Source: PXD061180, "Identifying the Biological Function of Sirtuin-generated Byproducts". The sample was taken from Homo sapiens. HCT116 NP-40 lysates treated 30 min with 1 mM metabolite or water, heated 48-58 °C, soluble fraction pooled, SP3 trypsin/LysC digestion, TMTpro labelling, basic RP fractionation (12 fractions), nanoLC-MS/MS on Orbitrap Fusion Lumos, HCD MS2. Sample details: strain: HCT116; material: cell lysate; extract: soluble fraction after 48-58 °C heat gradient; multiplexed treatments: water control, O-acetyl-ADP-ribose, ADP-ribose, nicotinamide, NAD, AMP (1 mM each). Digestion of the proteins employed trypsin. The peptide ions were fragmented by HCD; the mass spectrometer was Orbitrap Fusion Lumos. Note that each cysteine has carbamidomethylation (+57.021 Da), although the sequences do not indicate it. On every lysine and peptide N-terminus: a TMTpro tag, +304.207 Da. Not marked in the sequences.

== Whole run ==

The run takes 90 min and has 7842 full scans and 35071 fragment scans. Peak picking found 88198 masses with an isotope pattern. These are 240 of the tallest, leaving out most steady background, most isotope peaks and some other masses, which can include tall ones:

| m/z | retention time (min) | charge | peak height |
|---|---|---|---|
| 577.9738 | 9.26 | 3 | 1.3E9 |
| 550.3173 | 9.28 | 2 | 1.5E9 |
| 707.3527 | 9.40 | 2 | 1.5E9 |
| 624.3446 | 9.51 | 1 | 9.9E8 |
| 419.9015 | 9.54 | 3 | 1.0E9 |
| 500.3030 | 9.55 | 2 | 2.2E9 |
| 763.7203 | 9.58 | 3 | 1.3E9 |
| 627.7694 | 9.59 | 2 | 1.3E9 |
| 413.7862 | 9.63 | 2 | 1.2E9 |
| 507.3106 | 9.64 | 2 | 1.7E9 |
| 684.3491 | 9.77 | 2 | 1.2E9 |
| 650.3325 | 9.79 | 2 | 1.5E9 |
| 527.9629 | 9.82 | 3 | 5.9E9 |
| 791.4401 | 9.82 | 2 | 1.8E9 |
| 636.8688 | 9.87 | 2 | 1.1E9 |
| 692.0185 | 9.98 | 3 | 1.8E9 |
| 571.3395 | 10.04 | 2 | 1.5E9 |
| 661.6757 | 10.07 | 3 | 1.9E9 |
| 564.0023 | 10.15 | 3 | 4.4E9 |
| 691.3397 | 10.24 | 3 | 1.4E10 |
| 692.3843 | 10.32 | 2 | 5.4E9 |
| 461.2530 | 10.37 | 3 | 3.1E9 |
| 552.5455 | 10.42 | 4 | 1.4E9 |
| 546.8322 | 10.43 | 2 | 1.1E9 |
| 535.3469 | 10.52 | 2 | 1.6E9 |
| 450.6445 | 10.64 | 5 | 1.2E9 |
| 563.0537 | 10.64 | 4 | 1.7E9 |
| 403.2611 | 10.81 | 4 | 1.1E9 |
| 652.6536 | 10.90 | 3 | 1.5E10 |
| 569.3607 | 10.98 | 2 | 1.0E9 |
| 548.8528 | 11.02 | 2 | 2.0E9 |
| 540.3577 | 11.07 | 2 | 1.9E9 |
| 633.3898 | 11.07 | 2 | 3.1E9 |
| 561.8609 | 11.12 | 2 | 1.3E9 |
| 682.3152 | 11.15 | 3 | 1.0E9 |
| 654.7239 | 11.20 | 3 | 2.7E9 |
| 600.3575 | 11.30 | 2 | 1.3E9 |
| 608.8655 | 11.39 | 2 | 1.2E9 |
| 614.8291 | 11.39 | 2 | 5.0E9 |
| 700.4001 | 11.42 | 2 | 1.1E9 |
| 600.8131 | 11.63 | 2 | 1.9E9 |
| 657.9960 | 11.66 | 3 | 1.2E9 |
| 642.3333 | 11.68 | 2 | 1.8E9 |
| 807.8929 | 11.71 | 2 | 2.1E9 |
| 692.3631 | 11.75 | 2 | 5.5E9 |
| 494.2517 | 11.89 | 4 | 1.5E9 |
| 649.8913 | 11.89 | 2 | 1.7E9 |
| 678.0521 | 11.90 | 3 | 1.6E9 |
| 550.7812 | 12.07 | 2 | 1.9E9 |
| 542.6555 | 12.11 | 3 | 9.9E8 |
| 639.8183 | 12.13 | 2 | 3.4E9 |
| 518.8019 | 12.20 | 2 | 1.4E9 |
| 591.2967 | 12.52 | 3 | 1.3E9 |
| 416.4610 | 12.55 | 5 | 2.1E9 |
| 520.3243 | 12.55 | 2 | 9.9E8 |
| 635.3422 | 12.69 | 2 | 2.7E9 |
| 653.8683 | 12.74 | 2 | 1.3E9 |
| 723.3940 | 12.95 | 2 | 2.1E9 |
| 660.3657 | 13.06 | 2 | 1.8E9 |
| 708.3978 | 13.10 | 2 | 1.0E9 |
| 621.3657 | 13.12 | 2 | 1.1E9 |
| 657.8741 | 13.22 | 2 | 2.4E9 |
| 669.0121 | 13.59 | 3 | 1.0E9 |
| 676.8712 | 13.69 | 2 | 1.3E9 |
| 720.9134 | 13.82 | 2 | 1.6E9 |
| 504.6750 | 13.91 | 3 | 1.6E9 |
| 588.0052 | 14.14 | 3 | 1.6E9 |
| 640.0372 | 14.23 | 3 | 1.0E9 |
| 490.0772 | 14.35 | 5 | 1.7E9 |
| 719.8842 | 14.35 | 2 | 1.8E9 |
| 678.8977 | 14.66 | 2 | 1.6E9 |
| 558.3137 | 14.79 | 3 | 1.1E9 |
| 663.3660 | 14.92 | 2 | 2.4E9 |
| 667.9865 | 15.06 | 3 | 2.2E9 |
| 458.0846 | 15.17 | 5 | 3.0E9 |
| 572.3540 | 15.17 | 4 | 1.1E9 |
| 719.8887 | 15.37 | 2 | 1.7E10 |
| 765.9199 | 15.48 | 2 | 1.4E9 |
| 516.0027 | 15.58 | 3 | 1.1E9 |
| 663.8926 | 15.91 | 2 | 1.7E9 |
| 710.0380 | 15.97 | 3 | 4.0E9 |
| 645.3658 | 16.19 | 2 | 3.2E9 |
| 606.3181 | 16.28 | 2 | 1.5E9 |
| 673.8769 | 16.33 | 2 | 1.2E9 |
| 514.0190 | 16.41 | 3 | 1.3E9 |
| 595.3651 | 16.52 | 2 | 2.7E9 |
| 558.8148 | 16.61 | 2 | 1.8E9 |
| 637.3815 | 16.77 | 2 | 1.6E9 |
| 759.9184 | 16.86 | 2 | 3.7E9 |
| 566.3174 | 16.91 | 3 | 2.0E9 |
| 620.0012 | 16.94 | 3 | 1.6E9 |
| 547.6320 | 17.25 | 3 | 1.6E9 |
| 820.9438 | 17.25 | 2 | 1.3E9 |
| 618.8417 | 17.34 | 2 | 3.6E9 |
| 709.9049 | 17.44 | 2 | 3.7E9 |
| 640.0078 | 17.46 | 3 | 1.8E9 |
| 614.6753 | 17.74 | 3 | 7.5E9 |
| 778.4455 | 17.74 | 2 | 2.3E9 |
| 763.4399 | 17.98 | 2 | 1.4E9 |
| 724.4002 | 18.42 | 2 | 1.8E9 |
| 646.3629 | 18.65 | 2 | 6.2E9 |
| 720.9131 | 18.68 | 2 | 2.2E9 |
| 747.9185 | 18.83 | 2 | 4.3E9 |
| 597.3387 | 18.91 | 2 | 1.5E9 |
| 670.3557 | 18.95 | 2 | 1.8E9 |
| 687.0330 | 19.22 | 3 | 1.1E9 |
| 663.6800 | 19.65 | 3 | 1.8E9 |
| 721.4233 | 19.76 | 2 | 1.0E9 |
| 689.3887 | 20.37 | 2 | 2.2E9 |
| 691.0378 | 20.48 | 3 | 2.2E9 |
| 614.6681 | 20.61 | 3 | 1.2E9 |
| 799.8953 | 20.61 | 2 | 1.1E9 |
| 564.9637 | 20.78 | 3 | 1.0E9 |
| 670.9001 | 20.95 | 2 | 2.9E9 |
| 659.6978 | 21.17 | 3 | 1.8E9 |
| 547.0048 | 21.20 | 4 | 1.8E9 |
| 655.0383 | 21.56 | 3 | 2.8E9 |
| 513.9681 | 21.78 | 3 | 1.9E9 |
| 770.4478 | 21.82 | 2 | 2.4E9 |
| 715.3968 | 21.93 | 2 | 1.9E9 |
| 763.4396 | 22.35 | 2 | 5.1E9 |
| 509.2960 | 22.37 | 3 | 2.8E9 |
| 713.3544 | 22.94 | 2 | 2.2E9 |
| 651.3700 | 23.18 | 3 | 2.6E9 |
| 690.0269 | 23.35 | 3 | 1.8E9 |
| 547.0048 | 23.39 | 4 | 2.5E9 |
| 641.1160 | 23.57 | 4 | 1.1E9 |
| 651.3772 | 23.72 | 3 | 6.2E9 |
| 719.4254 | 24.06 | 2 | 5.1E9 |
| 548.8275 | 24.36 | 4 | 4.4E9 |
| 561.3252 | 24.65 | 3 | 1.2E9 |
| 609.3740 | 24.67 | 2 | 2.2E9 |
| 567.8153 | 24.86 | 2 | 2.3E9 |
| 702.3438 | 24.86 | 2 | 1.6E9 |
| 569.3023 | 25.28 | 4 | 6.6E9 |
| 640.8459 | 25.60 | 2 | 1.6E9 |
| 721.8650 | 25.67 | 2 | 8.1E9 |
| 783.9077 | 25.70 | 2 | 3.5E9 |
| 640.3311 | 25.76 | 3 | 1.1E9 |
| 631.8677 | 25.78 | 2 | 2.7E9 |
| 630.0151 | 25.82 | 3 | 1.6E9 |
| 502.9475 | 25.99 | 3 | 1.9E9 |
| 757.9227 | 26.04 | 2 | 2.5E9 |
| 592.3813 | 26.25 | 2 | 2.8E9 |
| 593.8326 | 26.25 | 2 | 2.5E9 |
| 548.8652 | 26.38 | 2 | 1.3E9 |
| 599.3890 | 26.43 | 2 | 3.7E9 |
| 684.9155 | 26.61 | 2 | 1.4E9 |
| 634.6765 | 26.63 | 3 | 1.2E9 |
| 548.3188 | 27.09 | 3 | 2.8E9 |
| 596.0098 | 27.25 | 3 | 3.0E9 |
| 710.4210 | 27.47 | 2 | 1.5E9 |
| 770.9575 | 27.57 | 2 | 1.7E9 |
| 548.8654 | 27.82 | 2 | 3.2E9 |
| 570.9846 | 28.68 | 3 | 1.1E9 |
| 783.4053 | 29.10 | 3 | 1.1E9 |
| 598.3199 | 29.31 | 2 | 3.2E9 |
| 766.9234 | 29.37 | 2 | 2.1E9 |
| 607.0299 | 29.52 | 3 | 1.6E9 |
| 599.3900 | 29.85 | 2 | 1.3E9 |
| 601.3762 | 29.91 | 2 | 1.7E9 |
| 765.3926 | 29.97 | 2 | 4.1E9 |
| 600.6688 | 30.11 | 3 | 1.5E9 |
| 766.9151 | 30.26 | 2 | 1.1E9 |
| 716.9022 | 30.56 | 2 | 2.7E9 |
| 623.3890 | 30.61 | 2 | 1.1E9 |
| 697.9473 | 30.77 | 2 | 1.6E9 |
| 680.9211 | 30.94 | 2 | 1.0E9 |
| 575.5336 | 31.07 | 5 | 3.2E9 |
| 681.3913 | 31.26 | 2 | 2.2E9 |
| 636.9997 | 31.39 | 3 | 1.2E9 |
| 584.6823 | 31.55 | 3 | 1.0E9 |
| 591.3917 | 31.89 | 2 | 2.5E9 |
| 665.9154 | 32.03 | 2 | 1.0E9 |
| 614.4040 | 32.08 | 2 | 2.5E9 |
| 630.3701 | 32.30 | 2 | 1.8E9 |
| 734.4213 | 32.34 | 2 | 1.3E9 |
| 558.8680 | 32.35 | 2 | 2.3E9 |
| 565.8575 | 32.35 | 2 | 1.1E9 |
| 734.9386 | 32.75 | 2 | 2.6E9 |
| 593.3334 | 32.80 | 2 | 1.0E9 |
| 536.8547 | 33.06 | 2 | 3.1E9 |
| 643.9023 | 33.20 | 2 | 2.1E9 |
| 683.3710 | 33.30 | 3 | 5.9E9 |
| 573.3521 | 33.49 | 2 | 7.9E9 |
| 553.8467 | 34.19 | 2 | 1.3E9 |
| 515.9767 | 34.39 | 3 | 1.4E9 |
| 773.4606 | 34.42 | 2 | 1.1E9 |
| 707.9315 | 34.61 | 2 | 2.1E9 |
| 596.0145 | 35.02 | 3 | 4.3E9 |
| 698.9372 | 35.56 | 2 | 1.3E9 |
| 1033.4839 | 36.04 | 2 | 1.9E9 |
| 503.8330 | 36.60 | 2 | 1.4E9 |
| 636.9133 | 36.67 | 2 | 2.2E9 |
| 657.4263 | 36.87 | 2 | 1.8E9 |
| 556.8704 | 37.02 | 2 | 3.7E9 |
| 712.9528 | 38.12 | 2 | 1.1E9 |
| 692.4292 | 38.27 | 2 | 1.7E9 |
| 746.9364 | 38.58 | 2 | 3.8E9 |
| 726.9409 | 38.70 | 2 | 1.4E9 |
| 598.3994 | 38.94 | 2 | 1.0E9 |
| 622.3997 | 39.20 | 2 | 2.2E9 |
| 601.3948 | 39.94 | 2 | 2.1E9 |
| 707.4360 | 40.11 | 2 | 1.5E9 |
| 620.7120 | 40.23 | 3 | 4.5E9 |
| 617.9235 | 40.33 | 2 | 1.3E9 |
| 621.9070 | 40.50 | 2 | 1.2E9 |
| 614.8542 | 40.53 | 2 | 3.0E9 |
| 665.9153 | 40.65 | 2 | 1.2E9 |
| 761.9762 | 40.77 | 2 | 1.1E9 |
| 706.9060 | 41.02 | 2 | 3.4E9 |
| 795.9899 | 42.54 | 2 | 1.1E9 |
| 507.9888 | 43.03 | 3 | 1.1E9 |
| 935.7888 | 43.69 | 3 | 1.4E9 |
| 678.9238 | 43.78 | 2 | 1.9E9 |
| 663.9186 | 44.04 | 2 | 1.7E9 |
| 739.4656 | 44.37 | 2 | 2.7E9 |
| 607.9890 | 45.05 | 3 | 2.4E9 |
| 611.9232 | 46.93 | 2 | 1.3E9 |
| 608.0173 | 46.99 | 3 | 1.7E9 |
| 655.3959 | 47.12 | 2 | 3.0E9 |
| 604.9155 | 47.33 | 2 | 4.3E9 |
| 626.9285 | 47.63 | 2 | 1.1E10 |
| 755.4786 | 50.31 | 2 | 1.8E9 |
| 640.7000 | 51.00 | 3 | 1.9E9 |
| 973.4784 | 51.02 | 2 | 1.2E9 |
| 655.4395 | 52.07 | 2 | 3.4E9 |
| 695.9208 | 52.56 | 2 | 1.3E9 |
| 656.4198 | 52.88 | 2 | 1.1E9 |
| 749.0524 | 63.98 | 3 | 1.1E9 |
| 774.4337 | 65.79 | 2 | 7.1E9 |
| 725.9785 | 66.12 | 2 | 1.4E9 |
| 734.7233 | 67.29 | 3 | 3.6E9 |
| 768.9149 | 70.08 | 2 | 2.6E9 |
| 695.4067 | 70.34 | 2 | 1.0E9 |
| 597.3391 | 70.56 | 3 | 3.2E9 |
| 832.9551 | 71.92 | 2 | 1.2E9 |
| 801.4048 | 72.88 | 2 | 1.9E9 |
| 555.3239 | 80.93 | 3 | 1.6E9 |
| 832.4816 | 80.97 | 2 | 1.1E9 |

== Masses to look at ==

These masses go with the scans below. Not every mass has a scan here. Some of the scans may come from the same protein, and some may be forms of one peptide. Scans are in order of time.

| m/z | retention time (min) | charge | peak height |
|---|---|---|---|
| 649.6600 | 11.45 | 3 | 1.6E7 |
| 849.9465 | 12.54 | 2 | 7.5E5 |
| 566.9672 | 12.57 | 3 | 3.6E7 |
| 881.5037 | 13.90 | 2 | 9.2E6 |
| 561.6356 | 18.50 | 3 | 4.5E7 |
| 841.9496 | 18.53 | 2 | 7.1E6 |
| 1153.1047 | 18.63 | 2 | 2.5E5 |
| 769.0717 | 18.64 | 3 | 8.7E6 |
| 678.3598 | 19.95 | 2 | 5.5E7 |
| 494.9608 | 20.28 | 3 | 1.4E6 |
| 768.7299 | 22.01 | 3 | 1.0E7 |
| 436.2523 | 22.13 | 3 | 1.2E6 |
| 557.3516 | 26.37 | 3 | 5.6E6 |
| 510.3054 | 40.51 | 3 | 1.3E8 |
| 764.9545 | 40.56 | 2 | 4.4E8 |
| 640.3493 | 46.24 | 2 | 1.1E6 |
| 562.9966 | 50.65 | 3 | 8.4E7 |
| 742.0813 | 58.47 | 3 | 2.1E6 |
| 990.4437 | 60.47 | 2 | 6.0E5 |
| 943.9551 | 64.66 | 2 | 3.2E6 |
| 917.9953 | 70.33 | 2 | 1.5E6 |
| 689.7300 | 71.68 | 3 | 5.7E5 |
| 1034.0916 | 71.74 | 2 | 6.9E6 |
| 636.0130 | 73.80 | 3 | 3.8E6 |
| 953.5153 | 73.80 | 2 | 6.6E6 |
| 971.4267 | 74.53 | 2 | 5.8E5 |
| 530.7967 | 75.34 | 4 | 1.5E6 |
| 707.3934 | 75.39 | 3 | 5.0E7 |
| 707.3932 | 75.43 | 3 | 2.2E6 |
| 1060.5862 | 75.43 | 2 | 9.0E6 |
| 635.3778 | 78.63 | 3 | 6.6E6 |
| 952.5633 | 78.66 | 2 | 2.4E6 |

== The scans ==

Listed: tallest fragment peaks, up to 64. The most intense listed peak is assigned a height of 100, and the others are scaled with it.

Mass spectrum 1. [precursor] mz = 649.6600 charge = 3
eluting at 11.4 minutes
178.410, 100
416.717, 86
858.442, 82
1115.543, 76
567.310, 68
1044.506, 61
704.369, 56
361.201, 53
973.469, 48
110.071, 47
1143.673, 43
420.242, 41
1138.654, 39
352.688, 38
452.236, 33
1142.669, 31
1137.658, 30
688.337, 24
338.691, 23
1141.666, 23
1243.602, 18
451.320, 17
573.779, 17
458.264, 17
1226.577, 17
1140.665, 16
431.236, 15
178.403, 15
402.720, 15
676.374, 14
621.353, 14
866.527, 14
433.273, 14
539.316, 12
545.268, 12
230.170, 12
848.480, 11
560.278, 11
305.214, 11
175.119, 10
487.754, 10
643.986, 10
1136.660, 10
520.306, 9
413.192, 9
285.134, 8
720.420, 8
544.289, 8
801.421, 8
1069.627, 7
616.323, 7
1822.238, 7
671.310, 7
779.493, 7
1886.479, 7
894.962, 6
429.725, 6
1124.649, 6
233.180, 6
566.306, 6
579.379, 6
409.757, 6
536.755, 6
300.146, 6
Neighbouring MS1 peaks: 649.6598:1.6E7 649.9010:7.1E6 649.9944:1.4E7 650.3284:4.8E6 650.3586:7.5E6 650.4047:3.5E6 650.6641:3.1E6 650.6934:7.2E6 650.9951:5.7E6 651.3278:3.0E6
Suggested sequence: DFHQAADGIQEQQR
Chance of being right: 99%
Other candidates: -
Source protein: Adenylosuccinate synthetase isozyme 2 (ADSS2, P30520)
Ions assigned: {"175.119": "y_1", "431.236": "y_3", "560.278": "y_4", "688.337": "y_5", "801.421": "y_6", "858.442": "y_7", "429.725": "y_7^2", "973.469": "y_8", "1044.506": "y_9", "1115.543": "y_10", "1243.602": "y_11", "420.242": "b_1", "567.310": "b_2", "704.369": "b_3", "352.688": "b_3^2", "416.717": "b_4^2", "452.236": "b_5^2", "487.754": "b_6^2", "545.268": "b_7^2", "573.779": "b_8^2", "671.310": "y_5-NH3", "1226.577": "y_11-NH3", "536.755": "b_7-NH3^2", "539.316": "a_2", "676.374": "a_3", "643.986": "parent-NH3^3", "285.134": "FH internal", "413.192": "FHQ internal", "110.071": "imm. H", "305.214": "cleaved tag"}

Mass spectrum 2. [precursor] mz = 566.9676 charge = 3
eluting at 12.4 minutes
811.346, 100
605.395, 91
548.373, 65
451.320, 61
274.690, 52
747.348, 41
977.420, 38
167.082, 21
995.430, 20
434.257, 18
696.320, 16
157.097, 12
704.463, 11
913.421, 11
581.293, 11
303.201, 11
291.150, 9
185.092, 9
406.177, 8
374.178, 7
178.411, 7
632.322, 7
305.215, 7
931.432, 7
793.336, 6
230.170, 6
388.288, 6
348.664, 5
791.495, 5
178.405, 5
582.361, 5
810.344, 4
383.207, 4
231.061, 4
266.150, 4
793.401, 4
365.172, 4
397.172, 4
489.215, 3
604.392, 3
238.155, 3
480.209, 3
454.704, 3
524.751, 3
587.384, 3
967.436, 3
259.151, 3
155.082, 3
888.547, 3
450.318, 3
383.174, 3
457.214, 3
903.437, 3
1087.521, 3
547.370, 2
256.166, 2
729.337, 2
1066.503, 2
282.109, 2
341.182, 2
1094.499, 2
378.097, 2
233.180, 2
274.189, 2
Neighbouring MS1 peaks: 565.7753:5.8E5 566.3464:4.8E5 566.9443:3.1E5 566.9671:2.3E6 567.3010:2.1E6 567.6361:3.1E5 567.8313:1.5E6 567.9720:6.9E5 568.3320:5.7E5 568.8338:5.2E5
Suggested sequence: EM(ox)DDPSVGPK
Chance of being right: 99%
Other candidates: -
Source protein: Splicing factor 3B subunit 2 (SF3B2, Q13435)
Ions assigned: {"451.320": "y_1", "548.373": "y_2", "274.690": "y_2^2", "605.395": "y_3", "303.201": "y_3^2", "704.463": "y_4", "791.495": "y_5", "888.547": "y_6", "434.257": "b_1", "581.293": "b_2", "696.320": "b_3", "811.346": "b_4", "995.430": "b_6", "1094.499": "b_7", "587.384": "y_3-H2O", "632.322": "b_3-CH4SO", "747.348": "b_4-CH4SO", "793.336": "b_4-H2O", "931.432": "b_6-CH4SO", "977.420": "b_6-H2O", "1087.521": "b_8-CH4SO", "967.436": "a_6", "1066.503": "a_7", "155.082": "GP internal", "157.097": "VG internal", "167.082": "PS-H2O internal", "185.092": "PS internal", "231.061": "DD internal", "341.182": "PSVG internal", "378.097": "M(ox)DD internal", "305.215": "cleaved tag"}

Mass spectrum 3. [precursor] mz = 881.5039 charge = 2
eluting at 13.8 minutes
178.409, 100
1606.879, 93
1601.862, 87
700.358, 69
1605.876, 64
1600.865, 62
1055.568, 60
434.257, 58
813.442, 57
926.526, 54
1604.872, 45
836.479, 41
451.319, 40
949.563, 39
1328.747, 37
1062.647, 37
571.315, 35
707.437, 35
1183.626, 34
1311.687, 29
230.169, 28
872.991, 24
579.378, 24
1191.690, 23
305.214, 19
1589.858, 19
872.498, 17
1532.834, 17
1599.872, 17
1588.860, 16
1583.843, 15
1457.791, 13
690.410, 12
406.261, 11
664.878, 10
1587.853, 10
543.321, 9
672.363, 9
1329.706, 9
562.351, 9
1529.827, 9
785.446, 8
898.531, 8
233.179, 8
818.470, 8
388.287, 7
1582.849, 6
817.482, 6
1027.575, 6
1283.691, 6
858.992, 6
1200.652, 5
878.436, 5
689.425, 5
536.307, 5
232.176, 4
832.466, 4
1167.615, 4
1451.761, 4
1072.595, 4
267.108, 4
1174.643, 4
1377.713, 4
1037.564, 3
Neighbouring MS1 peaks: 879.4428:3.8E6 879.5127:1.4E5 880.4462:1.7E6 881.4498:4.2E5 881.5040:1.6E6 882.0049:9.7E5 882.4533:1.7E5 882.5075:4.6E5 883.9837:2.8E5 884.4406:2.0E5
Suggested sequence: EHELLEQQK
Chance of being right: 99%
Other candidates: -
Source protein: Splicing factor 3B subunit 2 (SF3B2, Q13435)
Ions assigned: {"451.319": "y_1", "579.378": "y_2", "707.437": "y_3", "836.479": "y_4", "949.563": "y_5", "1062.647": "y_6", "1191.690": "y_7", "1328.747": "y_8", "664.878": "y_8^2", "434.257": "b_1", "571.315": "b_2", "700.358": "b_3", "813.442": "b_4", "926.526": "b_5", "1055.568": "b_6", "1183.626": "b_7", "1311.687": "b_8", "562.351": "y_2-NH3", "689.425": "y_3-H2O", "690.410": "y_3-NH3", "818.470": "y_4-H2O", "1037.564": "b_6-H2O", "406.261": "a_1", "543.321": "a_2", "672.363": "a_3", "785.446": "a_4", "898.531": "a_5", "1027.575": "a_6", "1283.691": "a_8", "872.498": "parent-H2O^2", "872.991": "parent-NH3^2", "267.108": "HE internal", "305.214": "cleaved tag"}

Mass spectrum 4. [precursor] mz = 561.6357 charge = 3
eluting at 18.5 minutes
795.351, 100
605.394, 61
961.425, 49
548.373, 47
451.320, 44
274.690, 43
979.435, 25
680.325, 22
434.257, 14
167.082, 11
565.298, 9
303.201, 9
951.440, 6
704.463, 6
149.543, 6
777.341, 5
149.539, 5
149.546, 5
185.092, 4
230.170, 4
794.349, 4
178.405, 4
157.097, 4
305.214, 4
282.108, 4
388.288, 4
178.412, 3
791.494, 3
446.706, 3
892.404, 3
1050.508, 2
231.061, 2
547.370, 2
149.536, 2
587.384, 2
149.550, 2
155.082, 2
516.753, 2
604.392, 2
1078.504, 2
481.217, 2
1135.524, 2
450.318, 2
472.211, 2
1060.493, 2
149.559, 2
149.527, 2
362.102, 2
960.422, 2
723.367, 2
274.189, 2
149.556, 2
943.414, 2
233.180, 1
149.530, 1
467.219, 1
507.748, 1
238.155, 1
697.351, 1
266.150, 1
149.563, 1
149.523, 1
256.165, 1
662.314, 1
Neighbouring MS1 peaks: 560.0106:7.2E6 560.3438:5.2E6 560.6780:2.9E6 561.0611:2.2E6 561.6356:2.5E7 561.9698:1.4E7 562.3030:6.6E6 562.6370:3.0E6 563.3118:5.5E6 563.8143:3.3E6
Compared with scan 2, the neutral mass is about 16.00 Da lighter. Shared peaks include scan 2's b_1, y_1, y_2, y_2^2, y_3, y_3^2, y_4 and y_5. Shifted by that mass: scan 2's b_2 to 565.298, b_3 to 680.325, b_4 to 795.351, b_6 to 979.435, b_7 to 1078.504.
Suggested sequence: EMDDPSVGPK
Chance of being right: 99%
Other candidates: -
Source protein: Splicing factor 3B subunit 2 (SF3B2, Q13435)
Ions assigned: {"451.320": "y_1", "548.373": "y_2", "274.690": "y_2^2", "605.394": "y_3", "303.201": "y_3^2", "704.463": "y_4", "791.494": "y_5", "434.257": "b_1", "565.298": "b_2", "680.325": "b_3", "795.351": "b_4", "892.404": "b_5", "979.435": "b_6", "1078.504": "b_7", "1135.524": "b_8", "587.384": "y_3-H2O", "662.314": "b_3-H2O", "777.341": "b_4-H2O", "961.425": "b_6-H2O", "1060.493": "b_7-H2O", "951.440": "a_6", "1050.508": "a_7", "155.082": "GP internal", "157.097": "VG internal", "167.082": "PS-H2O internal", "185.092": "PS internal", "231.061": "DD internal", "362.102": "MDD internal", "305.214": "cleaved tag"}

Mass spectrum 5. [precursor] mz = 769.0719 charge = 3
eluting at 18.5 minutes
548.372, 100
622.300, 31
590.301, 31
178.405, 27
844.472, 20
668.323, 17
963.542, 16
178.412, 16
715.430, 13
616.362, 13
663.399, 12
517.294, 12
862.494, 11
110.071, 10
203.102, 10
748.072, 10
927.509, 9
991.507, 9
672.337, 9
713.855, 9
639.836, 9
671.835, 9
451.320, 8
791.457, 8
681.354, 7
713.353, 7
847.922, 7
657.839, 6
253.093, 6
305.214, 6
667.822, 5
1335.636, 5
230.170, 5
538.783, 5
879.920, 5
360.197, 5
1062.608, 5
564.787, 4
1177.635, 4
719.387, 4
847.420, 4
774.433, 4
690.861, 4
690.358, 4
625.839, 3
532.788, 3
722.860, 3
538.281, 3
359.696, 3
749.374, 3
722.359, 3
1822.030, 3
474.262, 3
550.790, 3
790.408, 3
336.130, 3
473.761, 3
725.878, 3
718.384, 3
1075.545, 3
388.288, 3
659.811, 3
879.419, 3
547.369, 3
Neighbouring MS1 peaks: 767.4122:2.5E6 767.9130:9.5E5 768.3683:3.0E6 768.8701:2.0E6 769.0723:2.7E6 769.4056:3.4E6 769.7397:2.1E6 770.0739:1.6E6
Suggested sequence: PDVVEM(ox)HDVTAQDPK
Chance of being right: 99%
Other candidates: -
Source protein: Splicing factor 3B subunit 2 (SF3B2, Q13435)
Ions assigned: {"451.320": "y_1", "548.372": "y_2", "663.399": "y_3", "791.457": "y_4", "862.494": "y_5", "963.542": "y_6", "1062.608": "y_7", "1177.635": "y_8", "517.294": "b_2", "616.362": "b_3", "715.430": "b_4", "844.472": "b_5", "991.507": "b_6", "564.787": "b_7^2", "622.300": "b_8^2", "671.835": "b_9^2", "722.359": "b_10^2", "879.419": "b_13^2", "774.433": "y_4-NH3", "473.761": "y_6-NH3^2", "722.860": "y_10-NH3^2", "927.509": "b_6-CH4SO", "713.353": "b_10-H2O^2", "253.093": "HD internal", "110.071": "imm. H", "305.214": "cleaved tag", "474.262": "y_6-NH3^2 isotope", "672.337": "b_9^2 isotope", "713.855": "b_10-H2O^2 isotope", "879.920": "b_13^2 isotope"}

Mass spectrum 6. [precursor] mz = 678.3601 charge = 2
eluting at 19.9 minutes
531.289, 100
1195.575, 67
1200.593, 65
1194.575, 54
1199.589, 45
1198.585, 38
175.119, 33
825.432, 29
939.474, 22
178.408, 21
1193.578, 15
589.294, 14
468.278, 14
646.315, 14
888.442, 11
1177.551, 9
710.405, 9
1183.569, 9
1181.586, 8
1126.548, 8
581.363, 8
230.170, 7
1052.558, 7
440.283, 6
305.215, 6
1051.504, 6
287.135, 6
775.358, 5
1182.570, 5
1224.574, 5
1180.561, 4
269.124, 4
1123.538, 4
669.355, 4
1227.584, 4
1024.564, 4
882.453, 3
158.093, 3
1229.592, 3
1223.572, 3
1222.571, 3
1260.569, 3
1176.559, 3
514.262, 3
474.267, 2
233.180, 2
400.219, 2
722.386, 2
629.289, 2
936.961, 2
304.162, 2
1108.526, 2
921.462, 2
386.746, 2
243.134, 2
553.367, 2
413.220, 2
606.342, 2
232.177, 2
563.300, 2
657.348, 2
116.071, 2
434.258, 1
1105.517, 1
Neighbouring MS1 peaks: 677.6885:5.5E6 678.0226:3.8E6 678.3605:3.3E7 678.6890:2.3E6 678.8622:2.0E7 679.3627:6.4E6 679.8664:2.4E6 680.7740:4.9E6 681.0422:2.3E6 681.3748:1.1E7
Suggested sequence: YLEDGGLER
Chance of being right: 99%
Other candidates: -
Source protein: Epoxide hydrolase 1 (EPHX1, P07099)
Ions assigned: {"175.119": "y_1", "304.162": "y_2", "474.267": "y_4", "531.289": "y_5", "646.315": "y_6", "775.358": "y_7", "888.442": "y_8", "468.278": "b_1", "581.363": "b_2", "710.405": "b_3", "825.432": "b_4", "882.453": "b_5", "939.474": "b_6", "1052.558": "b_7", "158.093": "y_1-NH3", "287.135": "y_2-NH3", "400.219": "y_3-NH3", "514.262": "y_5-NH3", "629.289": "y_6-NH3", "921.462": "b_6-H2O", "440.283": "a_1", "553.367": "a_2", "1024.564": "a_7", "669.355": "parent-H2O^2", "243.134": "LE internal", "305.215": "cleaved tag"}

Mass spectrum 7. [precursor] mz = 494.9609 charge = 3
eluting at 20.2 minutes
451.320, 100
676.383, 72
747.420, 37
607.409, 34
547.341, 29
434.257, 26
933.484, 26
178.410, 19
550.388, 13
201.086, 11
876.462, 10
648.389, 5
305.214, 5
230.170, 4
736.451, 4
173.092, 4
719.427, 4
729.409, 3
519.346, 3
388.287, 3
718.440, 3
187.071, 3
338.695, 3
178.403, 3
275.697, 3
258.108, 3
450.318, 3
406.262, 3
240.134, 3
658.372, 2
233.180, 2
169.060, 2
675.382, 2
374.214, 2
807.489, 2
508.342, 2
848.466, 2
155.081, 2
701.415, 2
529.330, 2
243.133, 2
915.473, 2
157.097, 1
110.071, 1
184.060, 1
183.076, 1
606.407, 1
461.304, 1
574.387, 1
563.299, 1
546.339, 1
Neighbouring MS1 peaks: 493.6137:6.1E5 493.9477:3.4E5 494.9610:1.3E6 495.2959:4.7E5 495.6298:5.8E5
Suggested sequence: ELEAEGVK
Chance of being right: 99%
Other candidates: -
Source protein: [F-actin]-monooxygenase MICAL1 (MICAL1, Q8TDZ2)
Ions assigned: {"451.320": "y_1", "550.388": "y_2", "275.697": "y_2^2", "607.409": "y_3", "736.451": "y_4", "807.489": "y_5", "434.257": "b_1", "547.341": "b_2", "676.383": "b_3", "747.420": "b_4", "876.462": "b_5", "933.484": "b_6", "718.440": "y_4-H2O", "719.427": "y_4-NH3", "529.330": "b_2-H2O", "658.372": "b_3-H2O", "729.409": "b_4-H2O", "915.473": "b_6-H2O", "406.262": "a_1", "519.346": "a_2", "648.389": "a_3", "848.466": "a_5", "157.097": "GV internal", "169.060": "EG-H2O internal", "173.092": "EA-CO internal", "183.076": "EA-H2O internal", "187.071": "EG internal", "201.086": "EA internal", "243.133": "LE internal", "258.108": "AEG internal", "305.214": "cleaved tag"}

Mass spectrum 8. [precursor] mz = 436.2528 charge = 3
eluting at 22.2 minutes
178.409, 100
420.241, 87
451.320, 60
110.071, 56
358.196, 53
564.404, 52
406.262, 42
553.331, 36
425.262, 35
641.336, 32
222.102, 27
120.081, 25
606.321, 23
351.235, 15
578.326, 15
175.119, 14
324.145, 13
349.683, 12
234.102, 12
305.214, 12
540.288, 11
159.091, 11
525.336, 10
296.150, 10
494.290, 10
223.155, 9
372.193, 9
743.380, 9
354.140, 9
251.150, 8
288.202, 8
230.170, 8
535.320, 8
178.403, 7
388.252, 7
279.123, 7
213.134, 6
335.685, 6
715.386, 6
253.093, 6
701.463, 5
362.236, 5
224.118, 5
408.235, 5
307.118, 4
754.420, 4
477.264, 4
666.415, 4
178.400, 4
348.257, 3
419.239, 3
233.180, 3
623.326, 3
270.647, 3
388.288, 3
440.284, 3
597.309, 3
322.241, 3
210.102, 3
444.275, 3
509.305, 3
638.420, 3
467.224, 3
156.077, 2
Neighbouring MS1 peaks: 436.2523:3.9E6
Suggested sequence: TFITDHIR
Chance of being right: 99%
Other candidates: -
Source protein: S-formylglutathione hydrolase (ESD, P10768)
Ions assigned: {"175.119": "y_1", "288.202": "y_2", "425.262": "y_3", "213.134": "y_3^2", "540.288": "y_4", "270.647": "y_4^2", "641.336": "y_5", "754.420": "y_6", "406.262": "b_1", "553.331": "b_2", "666.415": "b_3", "408.235": "y_3-NH3", "623.326": "y_5-H2O", "535.320": "b_2-H2O", "525.336": "a_2", "638.420": "a_3", "354.140": "TDH internal", "467.224": "ITDH internal", "110.071": "imm. H", "120.081": "imm. F", "305.214": "cleaved tag"}

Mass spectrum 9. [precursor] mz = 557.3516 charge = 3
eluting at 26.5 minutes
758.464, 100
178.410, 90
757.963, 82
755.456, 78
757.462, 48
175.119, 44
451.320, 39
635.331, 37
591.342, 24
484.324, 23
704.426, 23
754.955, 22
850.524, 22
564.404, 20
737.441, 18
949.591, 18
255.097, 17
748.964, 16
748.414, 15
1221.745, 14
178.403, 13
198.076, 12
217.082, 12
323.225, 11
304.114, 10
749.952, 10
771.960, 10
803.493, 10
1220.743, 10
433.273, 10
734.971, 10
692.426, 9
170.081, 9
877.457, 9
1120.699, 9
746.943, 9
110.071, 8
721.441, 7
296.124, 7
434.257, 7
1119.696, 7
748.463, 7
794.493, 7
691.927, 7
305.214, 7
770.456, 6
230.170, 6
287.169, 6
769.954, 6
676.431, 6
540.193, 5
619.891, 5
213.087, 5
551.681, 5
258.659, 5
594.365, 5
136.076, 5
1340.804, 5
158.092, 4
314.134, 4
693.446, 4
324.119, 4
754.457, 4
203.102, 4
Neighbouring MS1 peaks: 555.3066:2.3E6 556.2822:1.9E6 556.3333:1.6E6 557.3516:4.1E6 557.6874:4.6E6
Suggested sequence: QTGIVLNRPVLR
Chance of being right: 99%
Other candidates: -
Source protein: Splicing factor 3B subunit 2 (SF3B2, Q13435)
Ions assigned: {"175.119": "y_1", "484.324": "y_4", "433.273": "b_1", "591.342": "b_3", "704.426": "b_4", "803.493": "b_5", "691.927": "b_10^2", "748.463": "b_11^2", "158.092": "y_1-NH3", "737.441": "y_6-NH3", "850.524": "y_7-NH3", "949.591": "y_8-NH3", "1119.696": "y_10-NH3", "1220.743": "y_11-NH3", "676.431": "a_4", "551.681": "parent-NH3^3", "305.214": "cleaved tag", "692.426": "b_10^2 isotope", "1120.699": "y_10-NH3 isotope", "1221.745": "y_11-NH3 isotope"}

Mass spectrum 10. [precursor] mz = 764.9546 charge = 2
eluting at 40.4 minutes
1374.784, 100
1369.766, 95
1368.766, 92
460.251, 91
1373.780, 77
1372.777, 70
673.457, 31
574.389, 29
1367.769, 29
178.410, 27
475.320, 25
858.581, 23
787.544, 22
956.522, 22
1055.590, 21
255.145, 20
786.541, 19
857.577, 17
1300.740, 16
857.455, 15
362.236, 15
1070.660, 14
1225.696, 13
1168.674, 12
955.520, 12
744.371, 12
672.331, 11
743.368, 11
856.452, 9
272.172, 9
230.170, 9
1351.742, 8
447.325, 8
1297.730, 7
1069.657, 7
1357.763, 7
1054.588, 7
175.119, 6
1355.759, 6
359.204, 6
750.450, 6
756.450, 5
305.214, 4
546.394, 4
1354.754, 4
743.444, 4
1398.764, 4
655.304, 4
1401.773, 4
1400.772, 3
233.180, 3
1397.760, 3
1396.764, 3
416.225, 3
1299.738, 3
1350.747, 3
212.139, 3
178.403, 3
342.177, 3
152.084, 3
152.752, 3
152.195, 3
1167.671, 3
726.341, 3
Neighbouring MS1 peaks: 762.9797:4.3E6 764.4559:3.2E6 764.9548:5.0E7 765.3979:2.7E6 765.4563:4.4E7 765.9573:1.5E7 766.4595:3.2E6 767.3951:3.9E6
Suggested sequence: GLVVIAPDTSPR
Chance of being right: 99%
Other candidates: -
Source protein: S-formylglutathione hydrolase (ESD, P10768)
Ions assigned: {"175.119": "y_1", "272.172": "y_2", "359.204": "y_3", "460.251": "y_4", "672.331": "y_6", "743.368": "y_7", "856.452": "y_8", "955.520": "y_9", "1054.588": "y_10", "1167.671": "y_11", "362.236": "b_1", "475.320": "b_2", "574.389": "b_3", "673.457": "b_4", "786.541": "b_5", "857.577": "b_6", "1069.657": "b_8", "255.145": "y_2-NH3", "342.177": "y_3-NH3", "655.304": "y_6-NH3", "726.341": "y_7-NH3", "447.325": "a_2", "546.394": "a_3", "305.214": "cleaved tag"}

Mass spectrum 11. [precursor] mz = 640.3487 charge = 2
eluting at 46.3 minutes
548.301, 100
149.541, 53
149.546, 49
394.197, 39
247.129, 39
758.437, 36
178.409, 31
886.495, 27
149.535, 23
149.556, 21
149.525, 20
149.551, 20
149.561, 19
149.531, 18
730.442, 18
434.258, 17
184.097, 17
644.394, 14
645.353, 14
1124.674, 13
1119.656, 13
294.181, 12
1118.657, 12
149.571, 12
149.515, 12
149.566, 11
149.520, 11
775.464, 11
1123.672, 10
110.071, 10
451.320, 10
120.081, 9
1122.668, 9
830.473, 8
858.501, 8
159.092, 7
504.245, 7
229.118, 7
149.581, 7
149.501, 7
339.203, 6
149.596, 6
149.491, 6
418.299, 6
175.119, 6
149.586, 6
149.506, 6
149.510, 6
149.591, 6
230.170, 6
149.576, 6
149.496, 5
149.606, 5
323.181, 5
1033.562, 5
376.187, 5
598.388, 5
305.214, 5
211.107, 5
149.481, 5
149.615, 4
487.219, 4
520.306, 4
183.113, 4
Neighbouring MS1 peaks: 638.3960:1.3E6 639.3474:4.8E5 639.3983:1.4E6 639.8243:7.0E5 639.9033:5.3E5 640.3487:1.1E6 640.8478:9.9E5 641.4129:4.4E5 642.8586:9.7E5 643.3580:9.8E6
Suggested sequence: no confident match

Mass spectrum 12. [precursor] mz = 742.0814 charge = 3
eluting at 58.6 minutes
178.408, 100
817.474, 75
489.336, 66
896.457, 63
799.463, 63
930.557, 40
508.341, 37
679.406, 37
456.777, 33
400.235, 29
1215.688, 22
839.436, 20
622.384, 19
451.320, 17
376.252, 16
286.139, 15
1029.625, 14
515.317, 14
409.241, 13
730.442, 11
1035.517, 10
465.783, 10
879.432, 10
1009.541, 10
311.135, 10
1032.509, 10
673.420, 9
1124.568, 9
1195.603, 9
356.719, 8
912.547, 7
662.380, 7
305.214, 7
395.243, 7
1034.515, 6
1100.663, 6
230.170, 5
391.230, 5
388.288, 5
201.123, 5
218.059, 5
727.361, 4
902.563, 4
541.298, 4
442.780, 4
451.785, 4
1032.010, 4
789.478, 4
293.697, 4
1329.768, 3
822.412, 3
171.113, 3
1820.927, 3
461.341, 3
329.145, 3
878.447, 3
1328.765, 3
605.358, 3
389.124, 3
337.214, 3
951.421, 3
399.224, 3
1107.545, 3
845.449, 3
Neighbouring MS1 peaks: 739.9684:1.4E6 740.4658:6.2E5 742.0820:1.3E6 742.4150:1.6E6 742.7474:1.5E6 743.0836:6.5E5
Suggested sequence: ALPSGSIVADIGCGNGK
Chance of being right: 99%
Other candidates: -
Source protein: tRNA (carboxymethyluridine(34)-5-O)-methyltransferase ALKBH8 (ALKBH8, Q96BT7)
Ions assigned: {"451.320": "y_1", "508.341": "y_2", "622.384": "y_3", "679.406": "y_4", "839.436": "y_5", "896.457": "y_6", "1009.541": "y_7", "1124.568": "y_8", "1195.603": "y_9", "376.252": "b_1", "489.336": "b_2", "673.420": "b_4", "730.442": "b_5", "817.474": "b_6", "930.557": "b_7", "1029.625": "b_8", "1100.663": "b_9", "1215.688": "b_10", "1328.765": "b_11", "605.358": "y_3-NH3", "662.380": "y_4-NH3", "822.412": "y_5-NH3", "879.432": "y_6-NH3", "1107.545": "y_8-NH3", "799.463": "b_6-H2O", "912.547": "b_7-H2O", "461.341": "a_2", "789.478": "a_6", "902.563": "a_7", "171.113": "VA internal", "201.123": "SI internal", "218.059": "GC internal", "286.139": "VAD internal", "329.145": "PSGS internal", "389.124": "GCGN internal", "399.224": "IVAD internal", "541.298": "PSGSIV internal", "305.214": "cleaved tag", "1329.768": "b_11 isotope"}

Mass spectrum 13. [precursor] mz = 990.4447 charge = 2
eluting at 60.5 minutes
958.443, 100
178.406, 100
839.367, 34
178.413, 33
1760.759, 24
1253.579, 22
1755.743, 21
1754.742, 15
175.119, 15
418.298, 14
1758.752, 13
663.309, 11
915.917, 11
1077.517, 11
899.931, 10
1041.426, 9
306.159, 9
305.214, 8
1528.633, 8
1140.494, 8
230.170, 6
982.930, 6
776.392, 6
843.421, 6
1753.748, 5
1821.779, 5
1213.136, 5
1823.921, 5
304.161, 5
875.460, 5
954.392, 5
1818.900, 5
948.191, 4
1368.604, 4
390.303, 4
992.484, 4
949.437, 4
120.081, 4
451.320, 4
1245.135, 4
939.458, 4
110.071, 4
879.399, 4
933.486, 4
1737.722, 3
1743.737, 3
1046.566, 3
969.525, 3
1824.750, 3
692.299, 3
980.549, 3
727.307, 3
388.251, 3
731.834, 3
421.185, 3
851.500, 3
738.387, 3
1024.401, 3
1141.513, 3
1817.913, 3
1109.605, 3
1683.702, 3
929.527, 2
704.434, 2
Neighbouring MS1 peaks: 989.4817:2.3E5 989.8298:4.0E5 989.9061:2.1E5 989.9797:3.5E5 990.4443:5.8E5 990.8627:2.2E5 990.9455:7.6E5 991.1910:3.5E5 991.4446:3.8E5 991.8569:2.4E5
Suggested sequence: M(ox)CDLVSDFD(-h2o)GFSER
Chance of being right: 55%
Other candidates: M(ox)CDLVSDFDGFS(-h2o)ER, 30%
Source protein: Adenylosuccinate synthetase isozyme 2 (ADSS2, P30520)
Ions assigned under the best match: {"175.119": "y_1", "304.161": "y_2", "692.299": "y_6", "839.367": "y_7", "954.392": "y_8", "1041.426": "y_9", "1140.494": "y_10", "1253.579": "y_11", "1368.604": "y_12", "1528.633": "y_13", "727.307": "b_3", "939.458": "b_5", "1141.513": "b_7", "1024.401": "y_9-NH3", "663.309": "b_3-CH4SO", "776.392": "b_4-CH4SO", "875.460": "b_5-CH4SO", "1077.517": "b_7-CH4SO", "958.443": "parent-CH4SO^2", "120.081": "imm. F", "305.214": "cleaved tag"}

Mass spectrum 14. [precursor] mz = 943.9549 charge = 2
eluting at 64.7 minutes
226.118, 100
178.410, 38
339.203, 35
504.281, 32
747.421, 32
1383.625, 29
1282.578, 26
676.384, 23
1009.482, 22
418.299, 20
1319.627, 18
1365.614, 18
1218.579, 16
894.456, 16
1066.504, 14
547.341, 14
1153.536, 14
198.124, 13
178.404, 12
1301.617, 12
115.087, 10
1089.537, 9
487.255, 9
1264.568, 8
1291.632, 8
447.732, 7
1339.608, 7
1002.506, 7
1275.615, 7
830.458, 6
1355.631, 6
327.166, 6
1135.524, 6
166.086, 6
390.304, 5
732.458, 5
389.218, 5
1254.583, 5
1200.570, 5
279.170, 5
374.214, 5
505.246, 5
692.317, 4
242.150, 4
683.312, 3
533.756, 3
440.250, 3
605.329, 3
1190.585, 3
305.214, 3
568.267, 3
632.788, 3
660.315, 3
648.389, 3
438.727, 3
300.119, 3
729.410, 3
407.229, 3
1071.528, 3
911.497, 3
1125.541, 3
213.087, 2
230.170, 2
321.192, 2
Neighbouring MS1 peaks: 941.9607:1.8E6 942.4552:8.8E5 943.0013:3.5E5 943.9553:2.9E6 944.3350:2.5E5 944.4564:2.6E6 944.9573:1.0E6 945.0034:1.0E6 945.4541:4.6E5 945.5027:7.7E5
Suggested sequence: IEEAM(ox)DGSETPQLF
Chance of being right: 99%
Other candidates: -
Source protein: Splicing factor 3B subunit 2 (SF3B2, Q13435)
Ions assigned: {"166.086": "y_1", "279.170": "y_2", "407.229": "y_3", "504.281": "y_4", "605.329": "y_5", "418.299": "b_1", "547.341": "b_2", "676.384": "b_3", "747.421": "b_4", "894.456": "b_5", "1009.482": "b_6", "1066.504": "b_7", "1153.536": "b_8", "1282.578": "b_9", "1383.625": "b_10", "389.218": "y_3-H2O", "487.255": "y_4-NH3", "729.410": "b_4-H2O", "830.458": "b_5-CH4SO", "1002.506": "b_7-CH4SO", "1089.537": "b_8-CH4SO", "1135.524": "b_8-H2O", "1218.579": "b_9-CH4SO", "1264.568": "b_9-H2O", "1319.627": "b_10-CH4SO", "1365.614": "b_10-H2O", "390.304": "a_1", "648.389": "a_3", "1125.541": "a_8", "1254.583": "a_9", "1355.631": "a_10", "198.124": "PQ-CO internal", "226.118": "PQ internal", "242.150": "QL internal", "327.166": "TPQ internal", "339.203": "PQL internal", "440.250": "TPQL internal", "305.214": "cleaved tag"}

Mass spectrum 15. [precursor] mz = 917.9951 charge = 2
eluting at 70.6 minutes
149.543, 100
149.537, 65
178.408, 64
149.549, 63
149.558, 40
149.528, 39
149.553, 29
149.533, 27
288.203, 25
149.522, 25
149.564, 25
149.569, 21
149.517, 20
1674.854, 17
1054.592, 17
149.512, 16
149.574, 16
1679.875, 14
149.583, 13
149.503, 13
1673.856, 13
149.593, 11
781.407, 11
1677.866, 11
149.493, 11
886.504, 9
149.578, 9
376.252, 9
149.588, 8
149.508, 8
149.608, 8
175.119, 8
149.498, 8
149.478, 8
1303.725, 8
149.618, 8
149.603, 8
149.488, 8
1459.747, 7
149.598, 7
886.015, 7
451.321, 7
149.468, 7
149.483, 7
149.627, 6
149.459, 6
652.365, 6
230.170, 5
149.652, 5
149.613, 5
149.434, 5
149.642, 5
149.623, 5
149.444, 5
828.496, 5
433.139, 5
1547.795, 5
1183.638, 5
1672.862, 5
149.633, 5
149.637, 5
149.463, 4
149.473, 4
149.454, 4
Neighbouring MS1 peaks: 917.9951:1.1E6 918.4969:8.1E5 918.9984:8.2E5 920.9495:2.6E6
Suggested sequence: AFEEPELLAQDIR
Chance of being right: 60%
Other candidates: -
Source protein: Epoxide hydrolase 1 (EPHX1, P07099), if the peptide is right
Ions assigned: {"175.119": "y_1", "288.203": "y_2", "828.496": "y_7", "1054.592": "y_9", "1183.638": "y_10", "1459.747": "y_12", "376.252": "b_1", "652.365": "b_3", "781.407": "b_4", "1547.795": "b_11"}

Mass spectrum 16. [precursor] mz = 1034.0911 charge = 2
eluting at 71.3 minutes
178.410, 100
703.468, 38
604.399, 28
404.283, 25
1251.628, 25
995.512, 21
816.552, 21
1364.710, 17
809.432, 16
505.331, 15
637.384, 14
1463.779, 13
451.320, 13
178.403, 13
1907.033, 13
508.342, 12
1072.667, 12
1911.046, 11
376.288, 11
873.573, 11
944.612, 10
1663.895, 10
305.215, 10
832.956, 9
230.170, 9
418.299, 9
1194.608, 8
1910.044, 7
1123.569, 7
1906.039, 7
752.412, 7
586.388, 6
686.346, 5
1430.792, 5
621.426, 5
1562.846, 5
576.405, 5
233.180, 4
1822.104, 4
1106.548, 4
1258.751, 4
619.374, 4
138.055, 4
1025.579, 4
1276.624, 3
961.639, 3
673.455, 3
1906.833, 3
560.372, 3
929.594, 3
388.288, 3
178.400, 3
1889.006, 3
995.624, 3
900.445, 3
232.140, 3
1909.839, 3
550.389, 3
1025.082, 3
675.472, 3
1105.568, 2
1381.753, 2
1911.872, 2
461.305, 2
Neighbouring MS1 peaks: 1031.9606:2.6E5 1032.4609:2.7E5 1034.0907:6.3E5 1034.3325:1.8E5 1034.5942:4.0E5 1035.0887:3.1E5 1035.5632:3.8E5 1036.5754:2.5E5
Suggested sequence: VTVVLGAQWGDEGK
Chance of being right: 99%
Other candidates: -
Source protein: Adenylosuccinate synthetase isozyme 2 (ADSS2, P30520) (or a close relative)
Ions assigned: {"451.320": "y_1", "508.342": "y_2", "637.384": "y_3", "752.412": "y_4", "809.432": "y_5", "995.512": "y_6", "1123.569": "y_7", "1194.608": "y_8", "1251.628": "y_9", "1364.710": "y_10", "1463.779": "y_11", "1562.846": "y_12", "1663.895": "y_13", "404.283": "b_1", "505.331": "b_2", "604.399": "b_3", "703.468": "b_4", "816.552": "b_5", "873.573": "b_6", "944.612": "b_7", "1072.667": "b_8", "1258.751": "b_9", "1430.792": "b_11", "619.374": "y_3-H2O", "1105.568": "y_7-H2O", "1106.548": "y_7-NH3", "586.388": "b_3-H2O", "376.288": "a_1", "576.405": "a_3", "675.472": "a_4", "1025.082": "parent-H2O^2", "1025.579": "parent-NH3^2", "305.215": "cleaved tag"}

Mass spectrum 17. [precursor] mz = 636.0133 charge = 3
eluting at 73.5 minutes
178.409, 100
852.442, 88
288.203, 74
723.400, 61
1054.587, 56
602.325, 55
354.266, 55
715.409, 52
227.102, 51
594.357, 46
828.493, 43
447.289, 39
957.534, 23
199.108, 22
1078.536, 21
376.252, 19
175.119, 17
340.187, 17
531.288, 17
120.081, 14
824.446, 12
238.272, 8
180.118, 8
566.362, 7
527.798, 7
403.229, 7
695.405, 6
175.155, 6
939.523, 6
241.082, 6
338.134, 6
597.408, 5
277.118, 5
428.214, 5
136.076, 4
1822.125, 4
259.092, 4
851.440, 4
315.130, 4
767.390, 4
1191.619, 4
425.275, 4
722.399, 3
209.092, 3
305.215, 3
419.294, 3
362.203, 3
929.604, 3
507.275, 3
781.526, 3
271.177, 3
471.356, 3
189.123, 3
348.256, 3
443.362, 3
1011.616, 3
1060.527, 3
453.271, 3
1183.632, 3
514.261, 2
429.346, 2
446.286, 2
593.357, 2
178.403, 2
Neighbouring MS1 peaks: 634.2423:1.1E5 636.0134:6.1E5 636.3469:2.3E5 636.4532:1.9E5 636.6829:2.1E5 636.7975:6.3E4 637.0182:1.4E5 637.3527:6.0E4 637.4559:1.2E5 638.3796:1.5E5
Suggested sequence: AAFEEPELLAQDIR
Chance of being right: 99%
Other candidates: -
Source protein: Epoxide hydrolase 1 (EPHX1, P07099)
Ions assigned: {"175.119": "y_1", "288.203": "y_2", "403.229": "y_3", "531.288": "y_4", "602.325": "y_5", "715.409": "y_6", "828.493": "y_7", "957.534": "y_8", "1054.587": "y_9", "527.798": "y_9^2", "1183.632": "y_10", "376.252": "b_1", "447.289": "b_2", "594.357": "b_3", "723.400": "b_4", "852.442": "b_5", "1078.536": "b_7", "1191.619": "b_8", "271.177": "y_2-NH3", "514.261": "y_4-NH3", "939.523": "y_8-H2O", "1060.527": "b_7-H2O", "348.256": "a_1", "419.294": "a_2", "566.362": "a_3", "695.405": "a_4", "824.446": "a_5", "199.108": "EP-CO internal", "209.092": "EP-H2O internal", "227.102": "EP internal", "241.082": "EE-H2O internal", "259.092": "EE internal", "277.118": "FE internal", "315.130": "AQD internal", "340.187": "PEL internal", "428.214": "LAQD internal", "453.271": "PELL internal", "120.081": "imm. F", "305.215": "cleaved tag"}

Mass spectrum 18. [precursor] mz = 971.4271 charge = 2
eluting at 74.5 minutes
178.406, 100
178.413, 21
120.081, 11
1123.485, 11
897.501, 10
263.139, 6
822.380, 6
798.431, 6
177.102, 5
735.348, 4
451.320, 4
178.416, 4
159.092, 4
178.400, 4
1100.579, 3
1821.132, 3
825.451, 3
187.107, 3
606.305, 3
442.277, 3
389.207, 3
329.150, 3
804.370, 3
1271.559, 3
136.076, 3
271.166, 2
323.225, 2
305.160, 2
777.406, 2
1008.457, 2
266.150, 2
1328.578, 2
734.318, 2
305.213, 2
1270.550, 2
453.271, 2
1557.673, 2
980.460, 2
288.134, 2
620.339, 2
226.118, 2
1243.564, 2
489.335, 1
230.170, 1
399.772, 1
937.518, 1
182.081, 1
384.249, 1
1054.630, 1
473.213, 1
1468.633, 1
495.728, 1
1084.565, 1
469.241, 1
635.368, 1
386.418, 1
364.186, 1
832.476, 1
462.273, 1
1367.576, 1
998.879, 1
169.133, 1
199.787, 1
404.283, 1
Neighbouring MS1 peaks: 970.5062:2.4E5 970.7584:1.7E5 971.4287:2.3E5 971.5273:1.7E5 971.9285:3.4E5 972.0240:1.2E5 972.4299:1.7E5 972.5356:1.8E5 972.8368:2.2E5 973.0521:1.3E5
Suggested sequence: GEDESWDFGTGAGFY
Chance of being right: 99%
Other candidates: -
Source protein: S-formylglutathione hydrolase (ESD, P10768)
Ions assigned: {"182.081": "y_1", "329.150": "y_2", "606.305": "b_3", "735.348": "b_4", "822.380": "b_5", "1008.457": "b_6", "1123.485": "b_7", "1270.550": "b_8", "804.370": "b_5-H2O", "980.460": "a_6", "120.081": "imm. F", "136.076": "imm. Y", "159.092": "imm. W", "305.213": "cleaved tag", "1271.559": "b_8 isotope"}

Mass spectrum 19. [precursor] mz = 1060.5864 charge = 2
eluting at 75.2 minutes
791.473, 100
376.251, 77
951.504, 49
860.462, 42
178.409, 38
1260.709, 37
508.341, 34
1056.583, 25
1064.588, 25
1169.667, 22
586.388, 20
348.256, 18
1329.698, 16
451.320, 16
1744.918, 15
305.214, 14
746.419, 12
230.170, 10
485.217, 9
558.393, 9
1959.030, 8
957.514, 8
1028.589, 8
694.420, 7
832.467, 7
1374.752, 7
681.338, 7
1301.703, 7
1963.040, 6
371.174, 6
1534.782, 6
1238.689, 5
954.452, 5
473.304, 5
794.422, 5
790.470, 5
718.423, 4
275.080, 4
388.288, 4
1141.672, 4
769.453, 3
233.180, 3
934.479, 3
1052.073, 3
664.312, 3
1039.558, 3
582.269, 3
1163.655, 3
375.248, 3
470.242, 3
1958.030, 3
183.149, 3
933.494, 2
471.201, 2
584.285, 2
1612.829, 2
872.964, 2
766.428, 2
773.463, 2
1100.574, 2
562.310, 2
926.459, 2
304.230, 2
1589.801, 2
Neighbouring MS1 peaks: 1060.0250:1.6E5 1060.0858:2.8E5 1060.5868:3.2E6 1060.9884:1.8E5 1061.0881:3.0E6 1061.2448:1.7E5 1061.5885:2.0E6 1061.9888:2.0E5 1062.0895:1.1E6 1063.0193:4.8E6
Suggested sequence: APICNPVLCPWGK
Chance of being right: 99%
Other candidates: -
Source protein: S-formylglutathione hydrolase (ESD, P10768)
Ions assigned: {"451.320": "y_1", "508.341": "y_2", "694.420": "y_3", "791.473": "y_4", "951.504": "y_5", "1064.588": "y_6", "1163.655": "y_7", "1260.709": "y_8", "1374.752": "y_9", "1534.782": "y_10", "1744.918": "y_12", "872.964": "y_12^2", "376.251": "b_1", "473.304": "b_2", "586.388": "b_3", "746.419": "b_4", "860.462": "b_5", "957.514": "b_6", "1056.583": "b_7", "1169.667": "b_8", "1329.698": "b_9", "1612.829": "b_11", "773.463": "y_4-H2O", "934.479": "y_5-NH3", "1039.558": "b_7-NH3", "348.256": "a_1", "558.393": "a_3", "718.423": "a_4", "832.467": "a_5", "1028.589": "a_7", "1141.672": "a_8", "1301.703": "a_9", "1052.073": "parent-NH3^2", "275.080": "CN internal", "371.174": "PIC internal", "470.242": "PVLC internal", "471.201": "CNPV internal", "485.217": "PICN internal", "582.269": "PICNP internal", "681.338": "PICNPV internal", "305.214": "cleaved tag"}

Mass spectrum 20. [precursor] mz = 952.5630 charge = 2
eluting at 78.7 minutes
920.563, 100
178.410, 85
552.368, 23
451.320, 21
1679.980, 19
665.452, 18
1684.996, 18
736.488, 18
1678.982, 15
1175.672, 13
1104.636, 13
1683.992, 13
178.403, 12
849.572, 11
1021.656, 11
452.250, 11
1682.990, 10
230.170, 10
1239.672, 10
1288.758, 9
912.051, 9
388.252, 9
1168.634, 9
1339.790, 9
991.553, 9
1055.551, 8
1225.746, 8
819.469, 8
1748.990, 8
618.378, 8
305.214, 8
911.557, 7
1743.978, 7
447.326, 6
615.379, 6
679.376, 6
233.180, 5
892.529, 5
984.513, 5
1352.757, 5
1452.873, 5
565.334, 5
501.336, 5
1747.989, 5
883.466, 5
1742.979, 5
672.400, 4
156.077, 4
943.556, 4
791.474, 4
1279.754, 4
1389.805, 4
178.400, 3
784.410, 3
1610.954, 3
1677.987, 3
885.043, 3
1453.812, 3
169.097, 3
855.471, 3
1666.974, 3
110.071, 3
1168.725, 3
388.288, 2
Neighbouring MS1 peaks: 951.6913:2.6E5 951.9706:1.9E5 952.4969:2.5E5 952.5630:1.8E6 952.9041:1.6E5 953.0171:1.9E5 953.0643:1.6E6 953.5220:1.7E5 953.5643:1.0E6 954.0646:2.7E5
Suggested sequence: M(ox)INGFTALALTK
Chance of being right: 99%
Other candidates: -
Source protein: Adenylosuccinate synthetase isozyme 2 (ADSS2, P30520)
Ions assigned: {"451.320": "y_1", "552.368": "y_2", "665.452": "y_3", "736.488": "y_4", "849.572": "y_5", "1021.656": "y_7", "1168.725": "y_8", "1225.746": "y_9", "1339.790": "y_10", "1452.873": "y_11", "452.250": "b_1", "565.334": "b_2", "679.376": "b_3", "883.466": "b_5", "984.513": "b_6", "1055.551": "b_7", "1168.634": "b_8", "1239.672": "b_9", "1352.757": "b_10", "1453.812": "b_11", "501.336": "b_2-CH4SO", "615.379": "b_3-CH4SO", "672.400": "b_4-CH4SO", "819.469": "b_5-CH4SO", "991.553": "b_7-CH4SO", "1104.636": "b_8-CH4SO", "1175.672": "b_9-CH4SO", "1288.758": "b_10-CH4SO", "1389.805": "b_11-CH4SO", "855.471": "a_5", "920.563": "parent-CH4SO^2", "943.556": "parent-H2O^2", "305.214": "cleaved tag"}

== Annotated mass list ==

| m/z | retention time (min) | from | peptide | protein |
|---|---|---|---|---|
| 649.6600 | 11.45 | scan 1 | DFHQAADGIQEQQR | ADSS2 |
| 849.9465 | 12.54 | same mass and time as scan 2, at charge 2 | EM(ox)DDPSVGPK | SF3B2 |
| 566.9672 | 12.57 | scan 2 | EM(ox)DDPSVGPK | SF3B2 |
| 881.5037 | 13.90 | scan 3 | EHELLEQQK | SF3B2 |
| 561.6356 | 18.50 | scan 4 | EMDDPSVGPK | SF3B2 |
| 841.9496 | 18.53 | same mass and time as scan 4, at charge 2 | EMDDPSVGPK | SF3B2 |
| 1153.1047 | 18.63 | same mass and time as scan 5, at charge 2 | PDVVEM(ox)HDVTAQDPK | SF3B2 |
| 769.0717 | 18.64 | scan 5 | PDVVEM(ox)HDVTAQDPK | SF3B2 |
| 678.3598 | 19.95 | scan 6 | YLEDGGLER | EPHX1 |
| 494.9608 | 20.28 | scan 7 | ELEAEGVK | MICAL1 |
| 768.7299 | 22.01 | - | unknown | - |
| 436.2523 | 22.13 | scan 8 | TFITDHIR | ESD |
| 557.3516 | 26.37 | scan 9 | QTGIVLNRPVLR | SF3B2 |
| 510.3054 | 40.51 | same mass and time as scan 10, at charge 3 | GLVVIAPDTSPR | ESD |
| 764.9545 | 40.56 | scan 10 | GLVVIAPDTSPR | ESD |
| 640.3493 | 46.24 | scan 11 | unknown | - |
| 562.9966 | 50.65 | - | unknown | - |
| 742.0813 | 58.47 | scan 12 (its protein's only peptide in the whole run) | ALPSGSIVADIGCGNGK | ALKBH8 (rests on one peptide) |
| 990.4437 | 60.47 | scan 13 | M(ox)CDLVSDFD(-h2o)GFSER (site uncertain) | ADSS2 |
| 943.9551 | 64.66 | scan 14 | IEEAM(ox)DGSETPQLF | SF3B2 |
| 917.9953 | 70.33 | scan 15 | AFEEPELLAQDIR (uncertain) | EPHX1, if the peptide is right |
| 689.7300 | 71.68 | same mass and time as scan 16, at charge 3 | VTVVLGAQWGDEGK | ADSS2 (or a close relative) |
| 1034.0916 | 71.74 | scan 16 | VTVVLGAQWGDEGK | ADSS2 (or a close relative) |
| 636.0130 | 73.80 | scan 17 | AAFEEPELLAQDIR | EPHX1 |
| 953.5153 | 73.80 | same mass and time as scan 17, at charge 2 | AAFEEPELLAQDIR | EPHX1 |
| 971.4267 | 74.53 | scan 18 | GEDESWDFGTGAGFY | ESD |
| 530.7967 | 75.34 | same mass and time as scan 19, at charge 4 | APICNPVLCPWGK | ESD |
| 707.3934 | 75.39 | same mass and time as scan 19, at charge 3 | APICNPVLCPWGK | ESD |
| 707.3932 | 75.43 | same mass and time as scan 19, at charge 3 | APICNPVLCPWGK | ESD |
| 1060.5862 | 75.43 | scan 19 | APICNPVLCPWGK | ESD |
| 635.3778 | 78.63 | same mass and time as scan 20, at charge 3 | M(ox)INGFTALALTK | ADSS2 |
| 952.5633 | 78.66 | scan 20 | M(ox)INGFTALALTK | ADSS2 |

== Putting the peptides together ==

- Scans 1, 13, 16 and 20: 4 peptides of Adenylosuccinate synthetase isozyme 2 (ADSS2, P30520). These scans cover residues 30-43, 138-151, 181-194 and 351-362 of its 456 residues. 1 of the peptides could also come from a close relative.
- Scans 2, 3, 4, 5, 9 and 14: 5 peptides of Splicing factor 3B subunit 2 (SF3B2, Q13435). These scans cover residues 60-71, 174-182, 259-268, 472-486 and 771-784 of its 895 residues.
- Scans 6 and 17: 2 peptides of Epoxide hydrolase 1 (EPHX1, P07099). These scans cover residues 339-347 and 433-446 of its 455 residues. Scan 15 may belong here too.
- Scans 8, 10, 18 and 19: 4 peptides of S-formylglutathione hydrolase (ESD, P10768). These scans cover residues 75-86, 92-106, 173-185 and 267-274 of its 282 residues.